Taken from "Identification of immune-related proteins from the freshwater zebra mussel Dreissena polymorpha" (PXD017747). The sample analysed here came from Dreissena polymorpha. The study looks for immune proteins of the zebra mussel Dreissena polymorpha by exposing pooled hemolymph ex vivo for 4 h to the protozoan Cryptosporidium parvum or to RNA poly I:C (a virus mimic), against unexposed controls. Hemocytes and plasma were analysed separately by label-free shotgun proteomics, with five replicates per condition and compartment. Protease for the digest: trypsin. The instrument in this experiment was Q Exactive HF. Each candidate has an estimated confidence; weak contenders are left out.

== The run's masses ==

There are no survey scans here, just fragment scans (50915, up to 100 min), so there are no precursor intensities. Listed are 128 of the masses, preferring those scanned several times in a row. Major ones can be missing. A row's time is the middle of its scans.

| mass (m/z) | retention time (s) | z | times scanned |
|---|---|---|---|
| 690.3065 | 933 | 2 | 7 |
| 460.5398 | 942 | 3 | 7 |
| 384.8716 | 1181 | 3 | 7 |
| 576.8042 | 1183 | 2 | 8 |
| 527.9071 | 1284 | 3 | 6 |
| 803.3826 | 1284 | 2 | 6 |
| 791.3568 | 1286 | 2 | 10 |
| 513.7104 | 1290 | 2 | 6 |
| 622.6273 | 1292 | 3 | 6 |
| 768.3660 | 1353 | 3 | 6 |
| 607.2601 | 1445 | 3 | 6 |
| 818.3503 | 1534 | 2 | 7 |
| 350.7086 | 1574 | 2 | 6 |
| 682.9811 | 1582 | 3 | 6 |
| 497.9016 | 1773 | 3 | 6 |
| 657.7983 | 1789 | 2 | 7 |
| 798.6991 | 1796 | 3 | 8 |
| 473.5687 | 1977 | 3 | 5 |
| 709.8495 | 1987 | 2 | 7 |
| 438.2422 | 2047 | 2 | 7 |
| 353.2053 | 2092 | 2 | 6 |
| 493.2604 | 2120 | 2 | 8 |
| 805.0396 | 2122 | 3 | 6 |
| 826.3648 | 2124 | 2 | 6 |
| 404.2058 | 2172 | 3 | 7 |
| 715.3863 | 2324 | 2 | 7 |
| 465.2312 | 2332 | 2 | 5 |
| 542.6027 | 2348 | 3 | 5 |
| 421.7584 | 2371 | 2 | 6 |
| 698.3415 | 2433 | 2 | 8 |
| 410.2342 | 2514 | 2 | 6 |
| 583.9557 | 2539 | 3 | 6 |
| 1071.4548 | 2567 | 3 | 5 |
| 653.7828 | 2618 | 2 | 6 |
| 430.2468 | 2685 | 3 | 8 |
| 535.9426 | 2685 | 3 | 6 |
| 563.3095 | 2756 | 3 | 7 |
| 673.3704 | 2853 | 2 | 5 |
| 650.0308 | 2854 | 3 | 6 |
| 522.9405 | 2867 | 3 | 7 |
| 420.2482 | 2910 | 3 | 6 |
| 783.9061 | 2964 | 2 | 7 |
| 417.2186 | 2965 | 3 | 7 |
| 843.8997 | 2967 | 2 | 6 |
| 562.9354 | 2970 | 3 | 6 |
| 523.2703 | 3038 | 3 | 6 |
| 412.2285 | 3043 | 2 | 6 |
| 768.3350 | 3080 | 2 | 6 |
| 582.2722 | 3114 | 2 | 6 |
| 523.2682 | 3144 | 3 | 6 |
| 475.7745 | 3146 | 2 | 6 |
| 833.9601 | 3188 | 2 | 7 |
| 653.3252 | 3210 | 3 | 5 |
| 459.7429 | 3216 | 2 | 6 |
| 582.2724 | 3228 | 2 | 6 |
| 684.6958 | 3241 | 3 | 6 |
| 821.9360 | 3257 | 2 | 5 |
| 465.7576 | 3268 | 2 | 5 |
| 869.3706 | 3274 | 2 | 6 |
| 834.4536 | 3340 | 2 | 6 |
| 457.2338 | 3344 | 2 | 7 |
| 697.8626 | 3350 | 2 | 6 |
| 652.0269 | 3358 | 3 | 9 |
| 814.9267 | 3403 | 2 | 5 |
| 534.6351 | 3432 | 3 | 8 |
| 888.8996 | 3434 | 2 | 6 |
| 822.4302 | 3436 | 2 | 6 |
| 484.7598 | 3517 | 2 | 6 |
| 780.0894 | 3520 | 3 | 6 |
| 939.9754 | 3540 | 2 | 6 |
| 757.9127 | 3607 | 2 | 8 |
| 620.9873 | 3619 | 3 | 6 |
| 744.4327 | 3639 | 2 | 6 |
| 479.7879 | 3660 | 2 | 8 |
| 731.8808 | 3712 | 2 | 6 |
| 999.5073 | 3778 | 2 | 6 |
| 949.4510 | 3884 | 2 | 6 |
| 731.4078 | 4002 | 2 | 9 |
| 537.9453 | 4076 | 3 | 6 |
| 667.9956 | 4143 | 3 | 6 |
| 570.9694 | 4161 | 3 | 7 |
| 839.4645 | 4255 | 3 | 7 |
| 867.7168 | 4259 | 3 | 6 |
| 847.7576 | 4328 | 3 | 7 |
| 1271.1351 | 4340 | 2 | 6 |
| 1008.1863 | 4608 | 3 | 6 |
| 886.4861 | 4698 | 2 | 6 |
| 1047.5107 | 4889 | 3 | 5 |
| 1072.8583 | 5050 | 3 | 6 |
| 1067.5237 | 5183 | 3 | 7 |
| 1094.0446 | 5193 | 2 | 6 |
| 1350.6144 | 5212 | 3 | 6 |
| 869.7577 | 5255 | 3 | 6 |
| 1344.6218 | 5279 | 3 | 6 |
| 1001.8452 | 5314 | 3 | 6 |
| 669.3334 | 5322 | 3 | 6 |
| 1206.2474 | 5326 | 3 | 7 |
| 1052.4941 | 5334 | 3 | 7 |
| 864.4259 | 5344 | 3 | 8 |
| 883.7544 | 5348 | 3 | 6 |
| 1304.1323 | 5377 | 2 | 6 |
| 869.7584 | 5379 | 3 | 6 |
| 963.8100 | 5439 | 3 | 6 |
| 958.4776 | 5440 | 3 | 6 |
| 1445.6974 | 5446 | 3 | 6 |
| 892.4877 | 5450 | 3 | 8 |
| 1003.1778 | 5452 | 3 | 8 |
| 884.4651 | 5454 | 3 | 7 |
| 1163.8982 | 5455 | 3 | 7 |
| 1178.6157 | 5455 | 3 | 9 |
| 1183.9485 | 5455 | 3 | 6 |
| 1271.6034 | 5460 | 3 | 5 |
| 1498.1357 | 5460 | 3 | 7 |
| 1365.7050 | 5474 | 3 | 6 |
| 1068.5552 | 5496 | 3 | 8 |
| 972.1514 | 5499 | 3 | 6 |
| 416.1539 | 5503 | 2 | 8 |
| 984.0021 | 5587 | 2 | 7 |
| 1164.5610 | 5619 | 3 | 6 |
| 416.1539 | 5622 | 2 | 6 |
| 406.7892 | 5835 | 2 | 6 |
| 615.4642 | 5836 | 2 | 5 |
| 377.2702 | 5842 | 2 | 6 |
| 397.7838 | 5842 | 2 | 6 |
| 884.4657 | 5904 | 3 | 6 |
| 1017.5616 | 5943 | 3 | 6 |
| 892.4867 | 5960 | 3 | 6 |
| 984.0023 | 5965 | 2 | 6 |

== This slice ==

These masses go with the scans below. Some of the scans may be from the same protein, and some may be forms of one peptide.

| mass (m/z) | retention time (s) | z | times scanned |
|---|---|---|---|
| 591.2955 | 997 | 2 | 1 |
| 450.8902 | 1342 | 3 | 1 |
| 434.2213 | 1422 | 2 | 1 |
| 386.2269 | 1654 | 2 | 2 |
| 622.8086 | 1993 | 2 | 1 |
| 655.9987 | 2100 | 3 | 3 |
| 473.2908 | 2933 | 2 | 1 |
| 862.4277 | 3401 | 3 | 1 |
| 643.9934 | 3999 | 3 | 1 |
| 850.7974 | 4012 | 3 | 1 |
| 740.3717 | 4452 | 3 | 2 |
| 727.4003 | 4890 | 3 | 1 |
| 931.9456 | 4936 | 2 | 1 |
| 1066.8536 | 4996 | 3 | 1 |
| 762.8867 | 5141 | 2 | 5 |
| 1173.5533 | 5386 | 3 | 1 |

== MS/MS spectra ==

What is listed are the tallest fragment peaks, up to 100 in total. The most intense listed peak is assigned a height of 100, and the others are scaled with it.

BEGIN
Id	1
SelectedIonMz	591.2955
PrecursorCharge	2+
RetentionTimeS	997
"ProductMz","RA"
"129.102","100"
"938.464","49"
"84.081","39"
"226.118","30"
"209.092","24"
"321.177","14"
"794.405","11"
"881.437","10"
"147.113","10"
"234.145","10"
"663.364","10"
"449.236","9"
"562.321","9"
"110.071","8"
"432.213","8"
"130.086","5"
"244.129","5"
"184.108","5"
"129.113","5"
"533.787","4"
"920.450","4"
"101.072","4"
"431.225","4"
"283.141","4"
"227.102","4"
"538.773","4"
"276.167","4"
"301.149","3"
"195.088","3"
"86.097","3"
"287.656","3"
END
Peaks accounted for:
- y1-H2O, 129.10
- y9, 938.46
- Imm-K-NH3, 84.08
- b2-H2O, 226.12
- y3, 321.18
- y7, 794.41
- y8, 881.44
- y1, 147.11
- y2, 234.15
- y6, 663.36
- y4, 449.24
- y5, 562.32
- y4-NH3, 432.21
- y1-NH3, 130.09
- b2, 244.13
- y10++, 533.79
- y9-H2O, 920.45
- Imm-Q, 101.07
- y4-H2O, 431.23
- b3-H2O, 283.14
- b2-NH3, 227.10
- b3, 301.15
- Imm-L/I, 86.10
Likeliest peptide: DKGSMTLQSSK [very high, 99%]
From: Profilin (DPMN_048050, A0A9D4I3M4)

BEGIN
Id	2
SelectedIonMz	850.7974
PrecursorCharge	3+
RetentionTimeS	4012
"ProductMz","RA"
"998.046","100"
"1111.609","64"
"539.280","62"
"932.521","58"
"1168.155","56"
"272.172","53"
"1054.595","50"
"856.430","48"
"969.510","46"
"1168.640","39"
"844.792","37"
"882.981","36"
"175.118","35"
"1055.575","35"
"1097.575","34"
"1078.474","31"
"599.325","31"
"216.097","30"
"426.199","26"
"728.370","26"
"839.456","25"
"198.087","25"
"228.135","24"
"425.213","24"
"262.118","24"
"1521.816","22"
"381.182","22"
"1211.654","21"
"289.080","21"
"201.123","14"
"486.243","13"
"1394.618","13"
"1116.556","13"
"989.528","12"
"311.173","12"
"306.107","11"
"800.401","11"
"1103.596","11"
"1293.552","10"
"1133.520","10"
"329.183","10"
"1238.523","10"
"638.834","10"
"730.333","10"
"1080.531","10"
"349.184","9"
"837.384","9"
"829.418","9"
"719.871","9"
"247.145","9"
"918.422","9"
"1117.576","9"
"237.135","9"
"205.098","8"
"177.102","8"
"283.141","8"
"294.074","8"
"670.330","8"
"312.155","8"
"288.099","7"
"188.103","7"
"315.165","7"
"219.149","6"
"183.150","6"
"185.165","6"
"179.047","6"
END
Peaks accounted for:
- y17++, 998.05
- y19++, 1111.61
- b5-NH3, 539.28
- y16++, 932.52
- y20++, 1168.16
- y18++, 1054.60
- y7, 856.43
- y8, 969.51
- prec-H2O+++, 844.79
- y15++, 882.98
- y1, 175.12
- y9, 1097.58
- y5, 599.33
- b2, 216.10
- b4-NH3, 426.20
- y6, 728.37
- b2-H2O, 198.09
- int(LN), 228.14
- b4-H2O, 425.21
- y13, 1521.82
- y21++, 1211.65
- int(SL), 201.12
- y4, 486.24
- y17-NH3++, 989.53
- b3-H2O, 311.17
- b3, 329.18
- y9-NH3, 1080.53
- y3, 349.18
- b6-NH3, 670.33
- b3-NH3, 312.16
- a2, 188.10
- int(SLN), 315.17
Likeliest peptide: QSLNLMVSRPITIQIQELHSSR [very high, 99%]
From: Uncharacterized protein (DPMN_083591, A0A9D4BK01)

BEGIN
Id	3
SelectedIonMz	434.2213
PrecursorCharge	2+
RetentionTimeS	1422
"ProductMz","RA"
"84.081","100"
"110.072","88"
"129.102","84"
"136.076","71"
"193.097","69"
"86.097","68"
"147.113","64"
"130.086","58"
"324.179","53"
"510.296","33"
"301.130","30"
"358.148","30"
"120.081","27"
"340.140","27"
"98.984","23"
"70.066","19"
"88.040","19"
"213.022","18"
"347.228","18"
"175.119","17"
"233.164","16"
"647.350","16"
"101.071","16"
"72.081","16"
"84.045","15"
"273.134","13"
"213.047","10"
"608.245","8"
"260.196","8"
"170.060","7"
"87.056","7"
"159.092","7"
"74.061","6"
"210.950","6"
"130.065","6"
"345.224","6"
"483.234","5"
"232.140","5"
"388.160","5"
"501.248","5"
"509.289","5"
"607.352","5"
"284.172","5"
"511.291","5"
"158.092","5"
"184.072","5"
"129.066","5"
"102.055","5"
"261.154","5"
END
Peaks accounted for:
- Imm-K-NH3, 84.08
- Imm-H, 110.07
- y1-H2O, 129.10
- Imm-Y, 136.08
- a2, 193.10
- Imm-L/I, 86.10
- y1, 147.11
- y1-NH3, 130.09
- y5++, 324.18
- y4, 510.30
- int(YH), 301.13
- b3, 358.15
- b3-H2O, 340.14
- y3, 347.23
- y5, 647.35
- int(YH-CO), 273.13
- b5, 608.25
- y2, 260.20
- int(HYS), 388.16
- int(HYSL), 501.25
Likeliest peptide: GYHYSLK [very high, 98%]
From: Fibrinogen C-terminal domain-containing protein (DPMN_069675, A0A9D3YZK0)

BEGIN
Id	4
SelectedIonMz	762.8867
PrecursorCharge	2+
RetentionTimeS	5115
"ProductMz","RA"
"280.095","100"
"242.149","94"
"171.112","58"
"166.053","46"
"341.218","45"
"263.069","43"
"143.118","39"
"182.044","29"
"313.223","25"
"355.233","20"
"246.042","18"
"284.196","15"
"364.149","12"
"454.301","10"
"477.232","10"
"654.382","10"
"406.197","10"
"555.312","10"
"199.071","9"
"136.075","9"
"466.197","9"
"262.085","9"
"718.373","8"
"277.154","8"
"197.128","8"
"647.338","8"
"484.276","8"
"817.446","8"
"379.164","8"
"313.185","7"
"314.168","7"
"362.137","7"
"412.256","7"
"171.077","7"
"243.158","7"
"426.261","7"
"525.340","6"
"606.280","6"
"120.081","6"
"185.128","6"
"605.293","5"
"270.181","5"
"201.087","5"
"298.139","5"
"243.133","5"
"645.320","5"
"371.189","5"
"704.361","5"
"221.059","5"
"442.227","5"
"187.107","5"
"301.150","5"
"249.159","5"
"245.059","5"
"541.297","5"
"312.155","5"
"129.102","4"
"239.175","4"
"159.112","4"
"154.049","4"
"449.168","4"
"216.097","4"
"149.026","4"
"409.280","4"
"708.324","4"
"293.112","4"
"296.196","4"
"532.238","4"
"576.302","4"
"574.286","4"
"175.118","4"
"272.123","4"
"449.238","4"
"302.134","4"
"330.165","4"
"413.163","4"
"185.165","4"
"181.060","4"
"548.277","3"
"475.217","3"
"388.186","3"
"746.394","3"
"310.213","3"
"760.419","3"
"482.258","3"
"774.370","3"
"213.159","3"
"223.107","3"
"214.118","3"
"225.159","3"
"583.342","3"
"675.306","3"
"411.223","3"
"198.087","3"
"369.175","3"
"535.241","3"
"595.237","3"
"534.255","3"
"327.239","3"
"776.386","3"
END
Peaks accounted for:
- y2, 280.10
- b3, 242.15
- b2, 171.11
- y1, 166.05
- b4, 341.22
- y2-NH3, 263.07
- a2, 143.12
- a4, 313.22
- int(AVIA), 355.23
- int(AVI), 284.20
- int(AEY), 364.15
- b5, 454.30
- int(IAEY), 477.23
- b7, 654.38
- int(EYL), 406.20
- Imm-Y, 136.08
- y4, 466.20
- y2-H2O, 262.09
- int(YL), 277.15
- b8, 817.45
- y3, 379.16
- int(IAE), 314.17
- y3-NH3, 362.14
- b6, 525.34
- int(IA), 185.13
- int(VAV), 270.18
- int(AE), 201.09
- int(LE), 243.13
- int(SV), 187.11
- int(SVN), 301.15
- int(YL-CO), 249.16
- int(LES-H2O), 312.16
- int(SV-CO), 159.11
- y4-NH3, 449.17
- y2-CH4SO, 216.10
- y6, 708.32
- int(EY), 293.11
- int(LES), 330.17
- int(VI-CO), 185.17
- int(EYL-H2O), 388.19
- int(VI), 213.16
- int(VN), 214.12
- int(EYLE), 535.24
- y5, 595.24
Likeliest peptide: AVAVIAEYLESVNM[Oxidation] [very high, 99%]
From: Profilin (DPMN_048050, A0A9D4I3M4)

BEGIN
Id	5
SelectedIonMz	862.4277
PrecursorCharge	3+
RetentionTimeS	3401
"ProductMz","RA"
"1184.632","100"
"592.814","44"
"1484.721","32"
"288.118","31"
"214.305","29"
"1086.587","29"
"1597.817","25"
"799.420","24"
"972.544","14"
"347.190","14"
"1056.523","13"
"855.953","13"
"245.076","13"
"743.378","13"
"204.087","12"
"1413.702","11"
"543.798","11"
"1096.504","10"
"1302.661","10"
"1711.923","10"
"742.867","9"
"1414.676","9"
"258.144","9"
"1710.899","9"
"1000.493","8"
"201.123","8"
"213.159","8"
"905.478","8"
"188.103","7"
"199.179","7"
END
Peaks accounted for:
- y11, 1184.63
- y11++, 592.81
- y14, 1484.72
- b3, 288.12
- y15, 1597.82
- y15++, 799.42
- y9, 972.54
- y3, 347.19
- y16++, 855.95
- int(DE), 245.08
- y13, 1413.70
- y14++, 742.87
- y2-H2O, 258.14
- y16, 1710.90
- int(TV), 201.12
- int(VI), 213.16
- y17++, 905.48
Likeliest peptide: TADENGSTVILANDPDADRLAVAEK [high, 90%]
From: Phosphoglucomutase (DPMN_117174, A0A9D4KQ52)

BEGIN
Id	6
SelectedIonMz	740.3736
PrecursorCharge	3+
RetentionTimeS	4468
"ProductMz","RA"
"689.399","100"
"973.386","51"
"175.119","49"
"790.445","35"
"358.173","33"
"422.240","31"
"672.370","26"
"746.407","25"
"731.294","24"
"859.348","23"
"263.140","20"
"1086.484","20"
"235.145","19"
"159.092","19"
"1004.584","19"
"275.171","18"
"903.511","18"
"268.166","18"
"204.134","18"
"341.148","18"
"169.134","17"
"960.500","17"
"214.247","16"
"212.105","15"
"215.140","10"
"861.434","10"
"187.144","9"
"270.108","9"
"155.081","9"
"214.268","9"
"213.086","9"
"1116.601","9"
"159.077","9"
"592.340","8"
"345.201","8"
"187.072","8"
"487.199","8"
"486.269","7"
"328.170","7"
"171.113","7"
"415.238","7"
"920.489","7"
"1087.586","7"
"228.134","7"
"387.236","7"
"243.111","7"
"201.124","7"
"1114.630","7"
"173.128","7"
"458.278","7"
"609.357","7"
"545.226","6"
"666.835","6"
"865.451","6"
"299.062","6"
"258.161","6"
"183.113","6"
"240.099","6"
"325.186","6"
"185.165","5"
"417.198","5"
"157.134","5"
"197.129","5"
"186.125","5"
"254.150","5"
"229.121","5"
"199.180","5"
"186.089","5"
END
Peaks accounted for:
- y7, 689.40
- b9, 973.39
- y8, 790.45
- y4, 422.24
- y7-NH3, 672.37
- b7, 731.29
- b8, 859.35
- b10, 1086.48
- y10, 1004.58
- y3, 275.17
- y5++, 268.17
- y2, 204.13
- int(PV-CO), 169.13
- int(TL), 215.14
- int(TL-CO), 187.14
- int(PG), 155.08
- int(GE-CO), 159.08
- y6, 592.34
- y7++, 345.20
- int(GE), 187.07
- int(PGLFA), 486.27
- b3, 328.17
- int(GL), 171.11
- int(NI), 228.13
- int(QN), 243.11
- y11-H2O, 1114.63
- b5, 545.23
- int(PV), 197.13
- y2-H2O, 186.13
- int(PVG), 254.15
Likeliest peptide: MPVGC[Carbamidomethyl]GEQNIQTLTPGLFAGK isolated at M+1 [very high, 99%]
From: Alpha-macroglobulin-like TED domain-containing protein (DPMN_178347, A0A9D4IMI4)

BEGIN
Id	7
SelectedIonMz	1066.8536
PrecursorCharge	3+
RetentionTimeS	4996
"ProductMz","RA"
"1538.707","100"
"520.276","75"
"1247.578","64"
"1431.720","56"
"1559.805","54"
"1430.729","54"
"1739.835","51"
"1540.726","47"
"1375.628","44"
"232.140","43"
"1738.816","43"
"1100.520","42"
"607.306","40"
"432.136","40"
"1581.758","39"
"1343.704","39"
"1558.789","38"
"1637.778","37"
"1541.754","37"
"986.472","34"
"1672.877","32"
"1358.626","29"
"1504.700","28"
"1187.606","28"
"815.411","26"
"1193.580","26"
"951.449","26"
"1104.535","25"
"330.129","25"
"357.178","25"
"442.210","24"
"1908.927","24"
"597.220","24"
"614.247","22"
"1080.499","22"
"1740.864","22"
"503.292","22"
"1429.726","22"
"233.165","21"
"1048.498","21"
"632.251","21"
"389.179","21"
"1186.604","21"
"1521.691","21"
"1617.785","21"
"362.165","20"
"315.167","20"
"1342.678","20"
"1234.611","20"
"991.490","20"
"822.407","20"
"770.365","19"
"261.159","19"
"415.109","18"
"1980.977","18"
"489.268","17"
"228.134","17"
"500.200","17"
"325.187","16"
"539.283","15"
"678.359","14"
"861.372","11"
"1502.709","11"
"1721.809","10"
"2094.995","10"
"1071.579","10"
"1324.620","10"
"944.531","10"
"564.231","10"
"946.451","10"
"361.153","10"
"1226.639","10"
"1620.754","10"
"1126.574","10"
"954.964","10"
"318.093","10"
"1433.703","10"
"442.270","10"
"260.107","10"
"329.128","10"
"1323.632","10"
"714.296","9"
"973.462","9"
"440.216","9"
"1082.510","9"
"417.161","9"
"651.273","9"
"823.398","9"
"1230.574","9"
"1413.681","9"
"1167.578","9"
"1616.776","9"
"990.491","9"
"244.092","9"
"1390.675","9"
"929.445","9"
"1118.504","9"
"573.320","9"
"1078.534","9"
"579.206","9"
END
Peaks accounted for:
- y13, 1538.71
- y4, 520.28
- y11, 1247.58
- y12, 1375.63
- y15, 1738.82
- y10, 1100.52
- y5, 607.31
- int(NSDD), 432.14
- y14, 1637.78
- y9, 986.47
- y12-NH3, 1358.63
- y7, 815.41
- b10, 1104.54
- int(DDV), 330.13
- int(LDAG), 357.18
- y17, 1908.93
- b6-H2O, 614.25
- b6, 632.25
- y13-NH3, 1521.69
- b3, 315.17
- y22++, 1234.61
- b9, 991.49
- int(FILD), 489.27
- b5-NH3, 500.20
- y6, 678.36
- b8-NH3, 861.37
- y15-NH3, 1721.81
- y19, 2095.00
- y17-NH3++, 946.45
- y14-NH3, 1620.75
- y17++, 954.96
- int(SDD), 318.09
- y26-H2O++, 1433.70
- b7-NH3, 714.30
- b9-H2O, 973.46
- y10-H2O, 1082.51
- int(SDDV), 417.16
- y11-NH3, 1230.57
- y18++, 990.49
- int(DAG), 244.09
- y25-NH3++, 1390.68
- y8, 929.45
Likeliest peptide: SLNSDDVFILDAGLTVYQFNGNHASPFEK [very high, 99%]
From: Actin-modulator (DPMN_005511, A0A9D4MQI3)
Likely interfering peptide: IASESDESRWPLEIPYQIEEGFDASGIR, 3+, precursor 1065.52. Ions: y5 503.29, y8 822.41, y9 951.45, y10 1080.50, y11 1193.58, y14 1581.76

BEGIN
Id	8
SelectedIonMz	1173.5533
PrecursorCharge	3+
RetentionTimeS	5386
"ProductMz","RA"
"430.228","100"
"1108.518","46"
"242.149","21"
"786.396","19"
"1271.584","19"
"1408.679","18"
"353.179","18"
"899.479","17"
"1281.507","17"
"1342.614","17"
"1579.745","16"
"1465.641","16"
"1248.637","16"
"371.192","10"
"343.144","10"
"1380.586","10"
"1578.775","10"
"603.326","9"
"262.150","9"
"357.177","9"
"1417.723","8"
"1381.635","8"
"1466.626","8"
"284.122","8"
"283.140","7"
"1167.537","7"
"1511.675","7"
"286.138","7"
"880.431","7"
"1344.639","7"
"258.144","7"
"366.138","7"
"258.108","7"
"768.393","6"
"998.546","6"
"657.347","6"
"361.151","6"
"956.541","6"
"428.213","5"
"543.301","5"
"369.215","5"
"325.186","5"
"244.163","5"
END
Peaks accounted for:
- y4, 430.23
- int(IQ), 242.15
- y7, 786.40
- y12, 1408.68
- y8, 899.48
- b12-H2O, 1281.51
- y11, 1248.64
- int(LC[Carbamidomethyl]S-H2O), 343.14
- y14, 1578.78
- int(IEN), 357.18
- int(PDA), 284.12
- prec-NH3+++, 1167.54
- b14, 1511.68
- y7-H2O, 768.39
- y9, 998.55
- y6, 657.35
- int(LC[Carbamidomethyl]S), 361.15
- int(NIP), 325.19
Likeliest peptide: MGAGYNMMNDLTVIQATQGLC[Carbamidomethyl]SYVIENIPDAK isolated at M+1 [moderate, 80%]; or other [very low, 20%]
From: Phosphoglucomutase (DPMN_117174, A0A9D4KQ52), if the peptide is right

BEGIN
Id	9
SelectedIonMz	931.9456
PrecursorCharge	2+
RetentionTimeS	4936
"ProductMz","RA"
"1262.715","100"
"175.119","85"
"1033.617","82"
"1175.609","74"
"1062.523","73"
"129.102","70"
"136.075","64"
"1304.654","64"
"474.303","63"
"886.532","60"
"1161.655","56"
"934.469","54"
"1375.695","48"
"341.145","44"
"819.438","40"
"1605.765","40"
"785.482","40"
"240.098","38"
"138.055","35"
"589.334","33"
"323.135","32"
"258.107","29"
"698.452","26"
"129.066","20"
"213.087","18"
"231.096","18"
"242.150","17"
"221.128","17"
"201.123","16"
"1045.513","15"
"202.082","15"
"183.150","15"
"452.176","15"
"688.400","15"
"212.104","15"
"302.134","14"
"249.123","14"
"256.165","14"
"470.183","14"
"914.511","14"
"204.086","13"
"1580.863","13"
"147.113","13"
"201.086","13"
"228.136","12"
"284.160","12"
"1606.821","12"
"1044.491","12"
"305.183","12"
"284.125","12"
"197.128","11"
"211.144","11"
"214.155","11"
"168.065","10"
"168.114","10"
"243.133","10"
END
Peaks accounted for:
- y1, 175.12
- y10, 1175.61
- y9, 1062.52
- y11, 1304.65
- y4, 474.30
- y8, 934.47
- y12, 1375.70
- b3-H2O, 341.15
- y7, 819.44
- y14, 1605.77
- b2-H2O, 240.10
- y5, 589.33
- b2, 258.11
- int(TE-H2O), 213.09
- int(TE), 231.10
- int(LQ), 242.15
- int(SI), 201.12
- y9-NH3, 1045.51
- y6, 688.40
- int(TEA), 302.13
- b4-H2O, 470.18
- int(EA), 201.09
- int(TEA-H2O), 284.13
- int(LQ-CO), 214.16
- int(EL), 243.13
Likeliest peptide: EQTEAELQDMVDSIVR [very high, 99%]
From: Phosphoglucomutase (DPMN_117174, A0A9D4KQ52)

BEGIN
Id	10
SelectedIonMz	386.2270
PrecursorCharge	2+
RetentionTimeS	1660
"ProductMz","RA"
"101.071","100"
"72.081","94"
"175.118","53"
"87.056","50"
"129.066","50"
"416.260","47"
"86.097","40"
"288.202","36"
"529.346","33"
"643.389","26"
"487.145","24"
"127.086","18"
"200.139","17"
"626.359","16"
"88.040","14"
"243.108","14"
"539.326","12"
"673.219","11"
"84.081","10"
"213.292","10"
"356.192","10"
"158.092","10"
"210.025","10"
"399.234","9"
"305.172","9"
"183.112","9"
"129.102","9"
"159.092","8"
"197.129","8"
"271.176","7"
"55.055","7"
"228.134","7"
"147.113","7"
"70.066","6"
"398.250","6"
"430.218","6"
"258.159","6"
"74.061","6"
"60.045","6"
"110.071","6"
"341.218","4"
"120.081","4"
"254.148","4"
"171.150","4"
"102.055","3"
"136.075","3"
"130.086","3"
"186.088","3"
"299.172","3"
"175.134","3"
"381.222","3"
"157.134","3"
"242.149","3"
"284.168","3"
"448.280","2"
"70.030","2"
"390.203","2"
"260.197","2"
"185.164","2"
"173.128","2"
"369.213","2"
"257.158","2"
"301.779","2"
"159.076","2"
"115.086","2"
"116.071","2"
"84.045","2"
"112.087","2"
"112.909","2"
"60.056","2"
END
Peaks accounted for:
- a2, 101.07
- y1, 175.12
- Imm-N, 87.06
- b2, 129.07
- y3, 416.26
- Imm-L/I, 86.10
- y2, 288.20
- y4, 529.35
- y5, 643.39
- int(NL-CO), 200.14
- y5-NH3, 626.36
- b3, 243.11
- b4, 356.19
- y1-NH3, 158.09
- y3-NH3, 399.23
- y2-NH3, 271.18
- int(NL), 228.13
- y3-H2O, 398.25
- int(AN), 186.09
- int(ANL), 299.17
- int(LQ), 242.15
- Imm-Q-NH3, 84.05
- Imm-R-NH3, 112.09
Likeliest peptide: GANLQIR [moderate, 80%]; or other [very low, 20%]
From: Actin-modulator (DPMN_005511, A0A9D4MQI3), if the peptide is right

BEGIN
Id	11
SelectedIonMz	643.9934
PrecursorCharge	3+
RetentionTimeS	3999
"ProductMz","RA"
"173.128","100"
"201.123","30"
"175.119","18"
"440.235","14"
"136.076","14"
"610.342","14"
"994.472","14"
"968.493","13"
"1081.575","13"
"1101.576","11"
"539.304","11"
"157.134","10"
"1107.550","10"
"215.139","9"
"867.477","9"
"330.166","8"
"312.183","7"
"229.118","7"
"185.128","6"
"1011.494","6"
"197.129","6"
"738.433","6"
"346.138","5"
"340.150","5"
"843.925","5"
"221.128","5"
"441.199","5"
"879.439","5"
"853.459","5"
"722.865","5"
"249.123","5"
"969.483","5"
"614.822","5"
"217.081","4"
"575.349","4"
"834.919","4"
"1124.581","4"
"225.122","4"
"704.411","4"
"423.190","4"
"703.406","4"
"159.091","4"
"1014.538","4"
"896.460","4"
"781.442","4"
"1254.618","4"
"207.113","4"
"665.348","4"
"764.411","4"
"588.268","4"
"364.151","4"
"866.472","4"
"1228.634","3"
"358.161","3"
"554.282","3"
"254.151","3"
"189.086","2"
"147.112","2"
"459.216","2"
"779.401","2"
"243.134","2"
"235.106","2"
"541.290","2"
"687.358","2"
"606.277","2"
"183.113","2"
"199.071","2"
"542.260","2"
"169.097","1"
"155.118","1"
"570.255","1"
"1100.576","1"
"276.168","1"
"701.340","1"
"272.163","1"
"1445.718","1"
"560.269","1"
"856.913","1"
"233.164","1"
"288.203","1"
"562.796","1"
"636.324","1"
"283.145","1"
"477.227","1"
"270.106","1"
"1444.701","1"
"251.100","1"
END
Peaks accounted for: none
Likeliest peptide: no peptide assigned

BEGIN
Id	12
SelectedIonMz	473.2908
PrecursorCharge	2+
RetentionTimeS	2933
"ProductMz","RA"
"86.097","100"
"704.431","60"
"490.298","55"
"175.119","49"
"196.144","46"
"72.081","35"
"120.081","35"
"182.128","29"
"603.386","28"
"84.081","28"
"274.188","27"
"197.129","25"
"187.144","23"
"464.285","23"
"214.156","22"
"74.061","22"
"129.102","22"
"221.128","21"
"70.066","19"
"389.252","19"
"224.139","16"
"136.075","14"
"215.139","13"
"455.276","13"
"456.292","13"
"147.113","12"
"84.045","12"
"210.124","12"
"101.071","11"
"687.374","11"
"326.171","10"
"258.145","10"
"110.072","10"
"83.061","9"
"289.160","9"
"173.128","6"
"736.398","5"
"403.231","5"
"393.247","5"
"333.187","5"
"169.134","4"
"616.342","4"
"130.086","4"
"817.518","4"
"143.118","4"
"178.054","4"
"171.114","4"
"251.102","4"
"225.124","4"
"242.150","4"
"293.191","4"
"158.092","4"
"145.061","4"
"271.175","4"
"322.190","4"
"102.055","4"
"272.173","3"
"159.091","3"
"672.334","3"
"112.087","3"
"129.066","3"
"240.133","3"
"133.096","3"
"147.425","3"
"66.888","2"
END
Peaks accounted for:
- Imm-L/I, 86.10
- y6, 704.43
- y4, 490.30
- y1, 175.12
- y5, 603.39
- int(LT-H2O), 197.13
- int(LT-CO), 187.14
- prec-H2O++, 464.29
- a2, 214.16
- Imm-T, 74.06
- y3, 389.25
- b2-H2O, 224.14
- int(LT), 215.14
- Imm-Q-NH3, 84.05
- a1, 101.07
- b3-NH3, 326.17
- y7, 817.52
- b2-NH3, 225.12
- b2, 242.15
- y5-H2O++, 293.19
- y1-NH3, 158.09
- y2-NH3, 271.18
- Imm-R-NH3, 112.09
Likeliest peptide: QLTLTTIR [very high, 99%]
From: Carboxypeptidase (DPMN_175948, A0A9D4E979)

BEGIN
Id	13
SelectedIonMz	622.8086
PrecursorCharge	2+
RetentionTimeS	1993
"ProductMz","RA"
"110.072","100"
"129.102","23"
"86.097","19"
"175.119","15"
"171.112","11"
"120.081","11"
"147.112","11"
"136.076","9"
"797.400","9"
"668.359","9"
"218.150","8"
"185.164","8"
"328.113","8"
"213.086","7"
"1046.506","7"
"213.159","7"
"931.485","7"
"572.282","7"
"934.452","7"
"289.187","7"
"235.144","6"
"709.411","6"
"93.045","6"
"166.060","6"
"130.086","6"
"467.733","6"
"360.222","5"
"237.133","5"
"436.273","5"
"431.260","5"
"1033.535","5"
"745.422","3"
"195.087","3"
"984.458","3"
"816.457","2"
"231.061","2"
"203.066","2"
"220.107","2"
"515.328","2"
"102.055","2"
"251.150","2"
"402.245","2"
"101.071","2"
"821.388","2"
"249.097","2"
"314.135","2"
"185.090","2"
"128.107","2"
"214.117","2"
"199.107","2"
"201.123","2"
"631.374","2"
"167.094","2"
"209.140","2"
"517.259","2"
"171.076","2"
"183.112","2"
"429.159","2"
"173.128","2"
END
Peaks accounted for:
- y1-H2O, 129.10
- Imm-L/I, 86.10
- a2, 171.11
- y1, 147.11
- y2, 218.15
- int(PDD), 328.11
- y11, 1046.51
- y10, 931.49
- y12++, 572.28
- y3, 289.19
- y1-NH3, 130.09
- y4, 360.22
- y5, 431.26
- y8, 745.42
- y9, 816.46
- b3, 314.14
- int(AAA), 214.12
- b2, 199.11
- y2-NH3, 201.12
- y7, 631.37
- b4, 429.16
Likeliest peptide: TPDDANSIAAAAK [very high, 99%]
From: Rieske domain-containing protein (DPMN_006726, A0A9D4RV85)

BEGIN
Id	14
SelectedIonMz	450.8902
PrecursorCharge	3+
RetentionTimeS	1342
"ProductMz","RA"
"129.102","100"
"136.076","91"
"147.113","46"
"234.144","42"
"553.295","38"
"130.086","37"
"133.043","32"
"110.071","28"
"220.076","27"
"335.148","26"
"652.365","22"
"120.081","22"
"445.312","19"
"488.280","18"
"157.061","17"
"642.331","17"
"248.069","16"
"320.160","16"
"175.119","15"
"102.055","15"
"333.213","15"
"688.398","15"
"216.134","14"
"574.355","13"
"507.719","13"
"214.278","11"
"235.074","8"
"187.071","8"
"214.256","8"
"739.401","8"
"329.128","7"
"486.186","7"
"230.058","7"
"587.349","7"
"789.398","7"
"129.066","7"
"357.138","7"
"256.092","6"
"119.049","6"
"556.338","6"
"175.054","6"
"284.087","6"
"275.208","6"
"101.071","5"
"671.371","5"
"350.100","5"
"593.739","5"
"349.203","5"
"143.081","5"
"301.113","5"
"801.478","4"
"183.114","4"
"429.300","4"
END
Peaks accounted for:
- y1-H2O, 129.10
- y1, 147.11
- y1-NH3, 130.09
- y4, 445.31
- Imm-E, 102.06
- y6, 688.40
- y5, 574.36
- b2, 235.07
- b5-CH4SO, 486.19
- b4-CH4SO, 357.14
- y5-H2O, 556.34
- y2, 275.21
- y6-NH3, 671.37
- b3, 350.10
- y7, 801.48
Likeliest peptide: M[Oxidation]SDAEINEGLKK [very high, 99%]
From: non-specific serine/threonine protein kinase (DPMN_004239, A0A9D4MPZ4)
Likely interfering peptide: C[Carbamidomethyl]SVGYVSK, 2+, precursor 450.22. Ions: y2 234.14, b2 248.07, y3 333.21, y5 553.30, y6 652.37, y7 739.40

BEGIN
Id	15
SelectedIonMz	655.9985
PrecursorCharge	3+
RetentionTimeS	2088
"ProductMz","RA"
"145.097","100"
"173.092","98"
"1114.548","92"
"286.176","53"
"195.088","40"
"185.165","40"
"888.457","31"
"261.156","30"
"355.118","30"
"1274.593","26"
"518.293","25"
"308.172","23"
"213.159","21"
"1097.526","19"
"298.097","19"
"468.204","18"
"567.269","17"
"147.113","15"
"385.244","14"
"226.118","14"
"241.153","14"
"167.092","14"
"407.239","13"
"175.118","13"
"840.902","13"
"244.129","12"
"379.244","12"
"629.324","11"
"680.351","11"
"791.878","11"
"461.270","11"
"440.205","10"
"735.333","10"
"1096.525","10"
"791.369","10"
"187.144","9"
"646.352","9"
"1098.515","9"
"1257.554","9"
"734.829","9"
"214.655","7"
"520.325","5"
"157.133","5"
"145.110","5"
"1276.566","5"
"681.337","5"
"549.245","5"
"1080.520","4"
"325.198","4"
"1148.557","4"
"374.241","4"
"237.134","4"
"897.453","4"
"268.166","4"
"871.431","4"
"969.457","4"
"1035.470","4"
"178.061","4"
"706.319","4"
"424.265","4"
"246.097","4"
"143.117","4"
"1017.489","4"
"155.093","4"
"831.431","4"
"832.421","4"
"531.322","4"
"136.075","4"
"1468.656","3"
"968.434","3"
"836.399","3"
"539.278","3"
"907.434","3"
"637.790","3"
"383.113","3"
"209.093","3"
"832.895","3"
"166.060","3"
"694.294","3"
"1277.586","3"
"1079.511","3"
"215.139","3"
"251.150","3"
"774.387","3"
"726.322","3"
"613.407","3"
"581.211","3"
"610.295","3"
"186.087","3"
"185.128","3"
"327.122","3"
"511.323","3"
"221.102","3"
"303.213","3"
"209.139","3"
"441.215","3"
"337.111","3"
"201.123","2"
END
Peaks accounted for:
- a2, 145.10
- b2, 173.09
- y11, 1114.55
- b3, 286.18
- int(GH), 195.09
- int(IV-CO), 185.17
- y9, 888.46
- y2, 261.16
- int(GHC[Carbamidomethyl]), 355.12
- y12, 1274.59
- y5, 518.29
- int(IGH), 308.17
- int(IV), 213.16
- y11-NH3, 1097.53
- int(HC[Carbamidomethyl]), 298.10
- int(IGHC[Carbamidomethyl]), 468.20
- y1, 147.11
- b4, 385.24
- int(GH-CO), 167.09
- int(VIGH), 407.24
- y16++, 840.90
- y2-NH3, 244.13
- y6-NH3, 629.32
- y4, 461.27
- y14++ isotope, 735.33
- y11-H2O, 1096.53
- y15++, 791.37
- y6, 646.35
- y12-NH3, 1257.55
- y14++, 734.83
- int(AI-CO), 157.13
- y3, 374.24
- y17++, 897.45
- b3-H2O, 268.17
- y9-NH3, 871.43
- y13++, 706.32
- y10, 1017.49
- y8, 831.43
- y14, 1468.66
- y12++, 637.79
- y14-NH3++, 726.32
- int(GQ), 186.09
- int(AI), 185.13
- int(SL), 201.12
Likeliest peptide: TAIVIGHC[Carbamidomethyl]PEGGQQGSLNK [very high, 99%]
From: Profilin (DPMN_048050, A0A9D4I3M4)

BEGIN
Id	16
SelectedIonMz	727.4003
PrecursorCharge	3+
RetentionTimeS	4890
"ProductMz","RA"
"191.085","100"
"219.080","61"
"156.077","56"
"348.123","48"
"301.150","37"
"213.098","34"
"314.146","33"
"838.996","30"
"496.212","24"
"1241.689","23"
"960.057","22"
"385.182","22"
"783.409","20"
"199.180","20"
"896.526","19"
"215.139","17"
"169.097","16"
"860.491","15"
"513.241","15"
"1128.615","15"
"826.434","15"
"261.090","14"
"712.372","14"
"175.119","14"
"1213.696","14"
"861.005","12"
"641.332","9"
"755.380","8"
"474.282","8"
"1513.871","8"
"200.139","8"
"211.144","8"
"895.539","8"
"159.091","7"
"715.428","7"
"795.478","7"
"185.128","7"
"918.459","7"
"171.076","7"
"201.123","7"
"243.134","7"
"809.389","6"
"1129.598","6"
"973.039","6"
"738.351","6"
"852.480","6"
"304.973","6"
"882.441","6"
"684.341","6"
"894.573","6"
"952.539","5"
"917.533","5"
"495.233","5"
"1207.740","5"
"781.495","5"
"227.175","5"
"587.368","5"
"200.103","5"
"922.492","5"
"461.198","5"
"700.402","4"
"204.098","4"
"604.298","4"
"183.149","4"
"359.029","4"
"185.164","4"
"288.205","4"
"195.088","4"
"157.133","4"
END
Peaks accounted for:
- a2, 191.09
- b2, 219.08
- y1, 156.08
- b3, 348.12
- int(QAT), 301.15
- y2, 213.10
- y3, 314.15
- y5-NH3, 496.21
- b11, 1241.69
- y4, 385.18
- int(LI-CO), 199.18
- int(TL), 215.14
- y16++, 860.49
- y5, 513.24
- b10, 1128.62
- int(ME), 261.09
- a11, 1213.70
- y7, 755.38
- int(PL), 211.14
- int(LA), 185.13
- int(LS), 201.12
- int(EL), 243.13
- y8-NH3, 809.39
- y18-NH3++, 973.04
- y7-NH3, 738.35
- y6, 684.34
- y5-H2O, 495.23
- int(LI), 227.18
- int(QA), 200.10
- int(PL-CO), 183.15
- y2-H2O, 195.09
- int(LA-CO), 157.13
Likeliest peptide: SMELSTLRPLILAAK[Carbamyl]QATGH [high, 85%]; or other [very low, 15%]
From: non-specific serine/threonine protein kinase (DPMN_004239, A0A9D4MPZ4)

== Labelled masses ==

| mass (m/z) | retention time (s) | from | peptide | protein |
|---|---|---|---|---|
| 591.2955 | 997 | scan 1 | DKGSMTLQSSK | Profilin (A0A9D4I3M4) |
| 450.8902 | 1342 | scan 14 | M[Oxidation]SDAEINEGLKK | non-specific serine/threonine protein kinase (A0A9D4MPZ4) |
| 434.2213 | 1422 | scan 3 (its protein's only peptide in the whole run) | GYHYSLK | Fibrinogen C-terminal domain-containing protein (A0A9D3YZK0) (rests on one peptide) |
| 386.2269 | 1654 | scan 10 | GANLQIR (uncertain) | Actin-modulator (A0A9D4MQI3), if the peptide is right |
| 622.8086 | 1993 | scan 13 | TPDDANSIAAAAK | Rieske domain-containing protein (A0A9D4RV85) |
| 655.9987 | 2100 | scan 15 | TAIVIGHC[Carbamidomethyl]PEGGQQGSLNK | Profilin (A0A9D4I3M4) |
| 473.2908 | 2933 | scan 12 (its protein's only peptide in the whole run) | QLTLTTIR | Carboxypeptidase (A0A9D4E979) (rests on one peptide) |
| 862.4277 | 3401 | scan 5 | TADENGSTVILANDPDADRLAVAEK | Phosphoglucomutase (A0A9D4KQ52) |
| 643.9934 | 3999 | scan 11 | no label | - |
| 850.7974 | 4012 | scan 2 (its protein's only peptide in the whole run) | QSLNLMVSRPITIQIQELHSSR | Uncharacterized protein (A0A9D4BK01) (rests on one peptide) |
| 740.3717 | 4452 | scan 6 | MPVGC[Carbamidomethyl]GEQNIQTLTPGLFAGK isolated at M+1 | Alpha-macroglobulin-like TED domain-containing protein (A0A9D4IMI4) |
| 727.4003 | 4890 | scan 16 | SMELSTLRPLILAAK[Carbamyl]QATGH | non-specific serine/threonine protein kinase (A0A9D4MPZ4) |
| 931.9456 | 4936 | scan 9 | EQTEAELQDMVDSIVR | Phosphoglucomutase (A0A9D4KQ52) |
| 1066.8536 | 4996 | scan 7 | SLNSDDVFILDAGLTVYQFNGNHASPFEK | Actin-modulator (A0A9D4MQI3) |
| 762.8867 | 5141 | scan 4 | AVAVIAEYLESVNM[Oxidation] | Profilin (A0A9D4I3M4) |
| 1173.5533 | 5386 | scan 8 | MGAGYNMMNDLTVIQATQGLC[Carbamidomethyl]SYVIENIPDAK isolated at M+1 (uncertain) | Phosphoglucomutase (A0A9D4KQ52), if the peptide is right |

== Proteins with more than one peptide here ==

- Scans 1, 4 and 15: 3 peptides of Profilin (DPMN_048050, A0A9D4I3M4). These scans cover residues 92-135 of its 135 residues.
- Scans 5 and 9: 2 peptides of Phosphoglucomutase (DPMN_117174, A0A9D4KQ52). These scans cover residues 370-394 and 642-657 of its 672 residues. Scan 8 may belong here too.
- Scans 14 and 16: 2 peptides of non-specific serine/threonine protein kinase (DPMN_004239, A0A9D4MPZ4). These scans cover residues 188-199 and 467-486 of its 486 residues.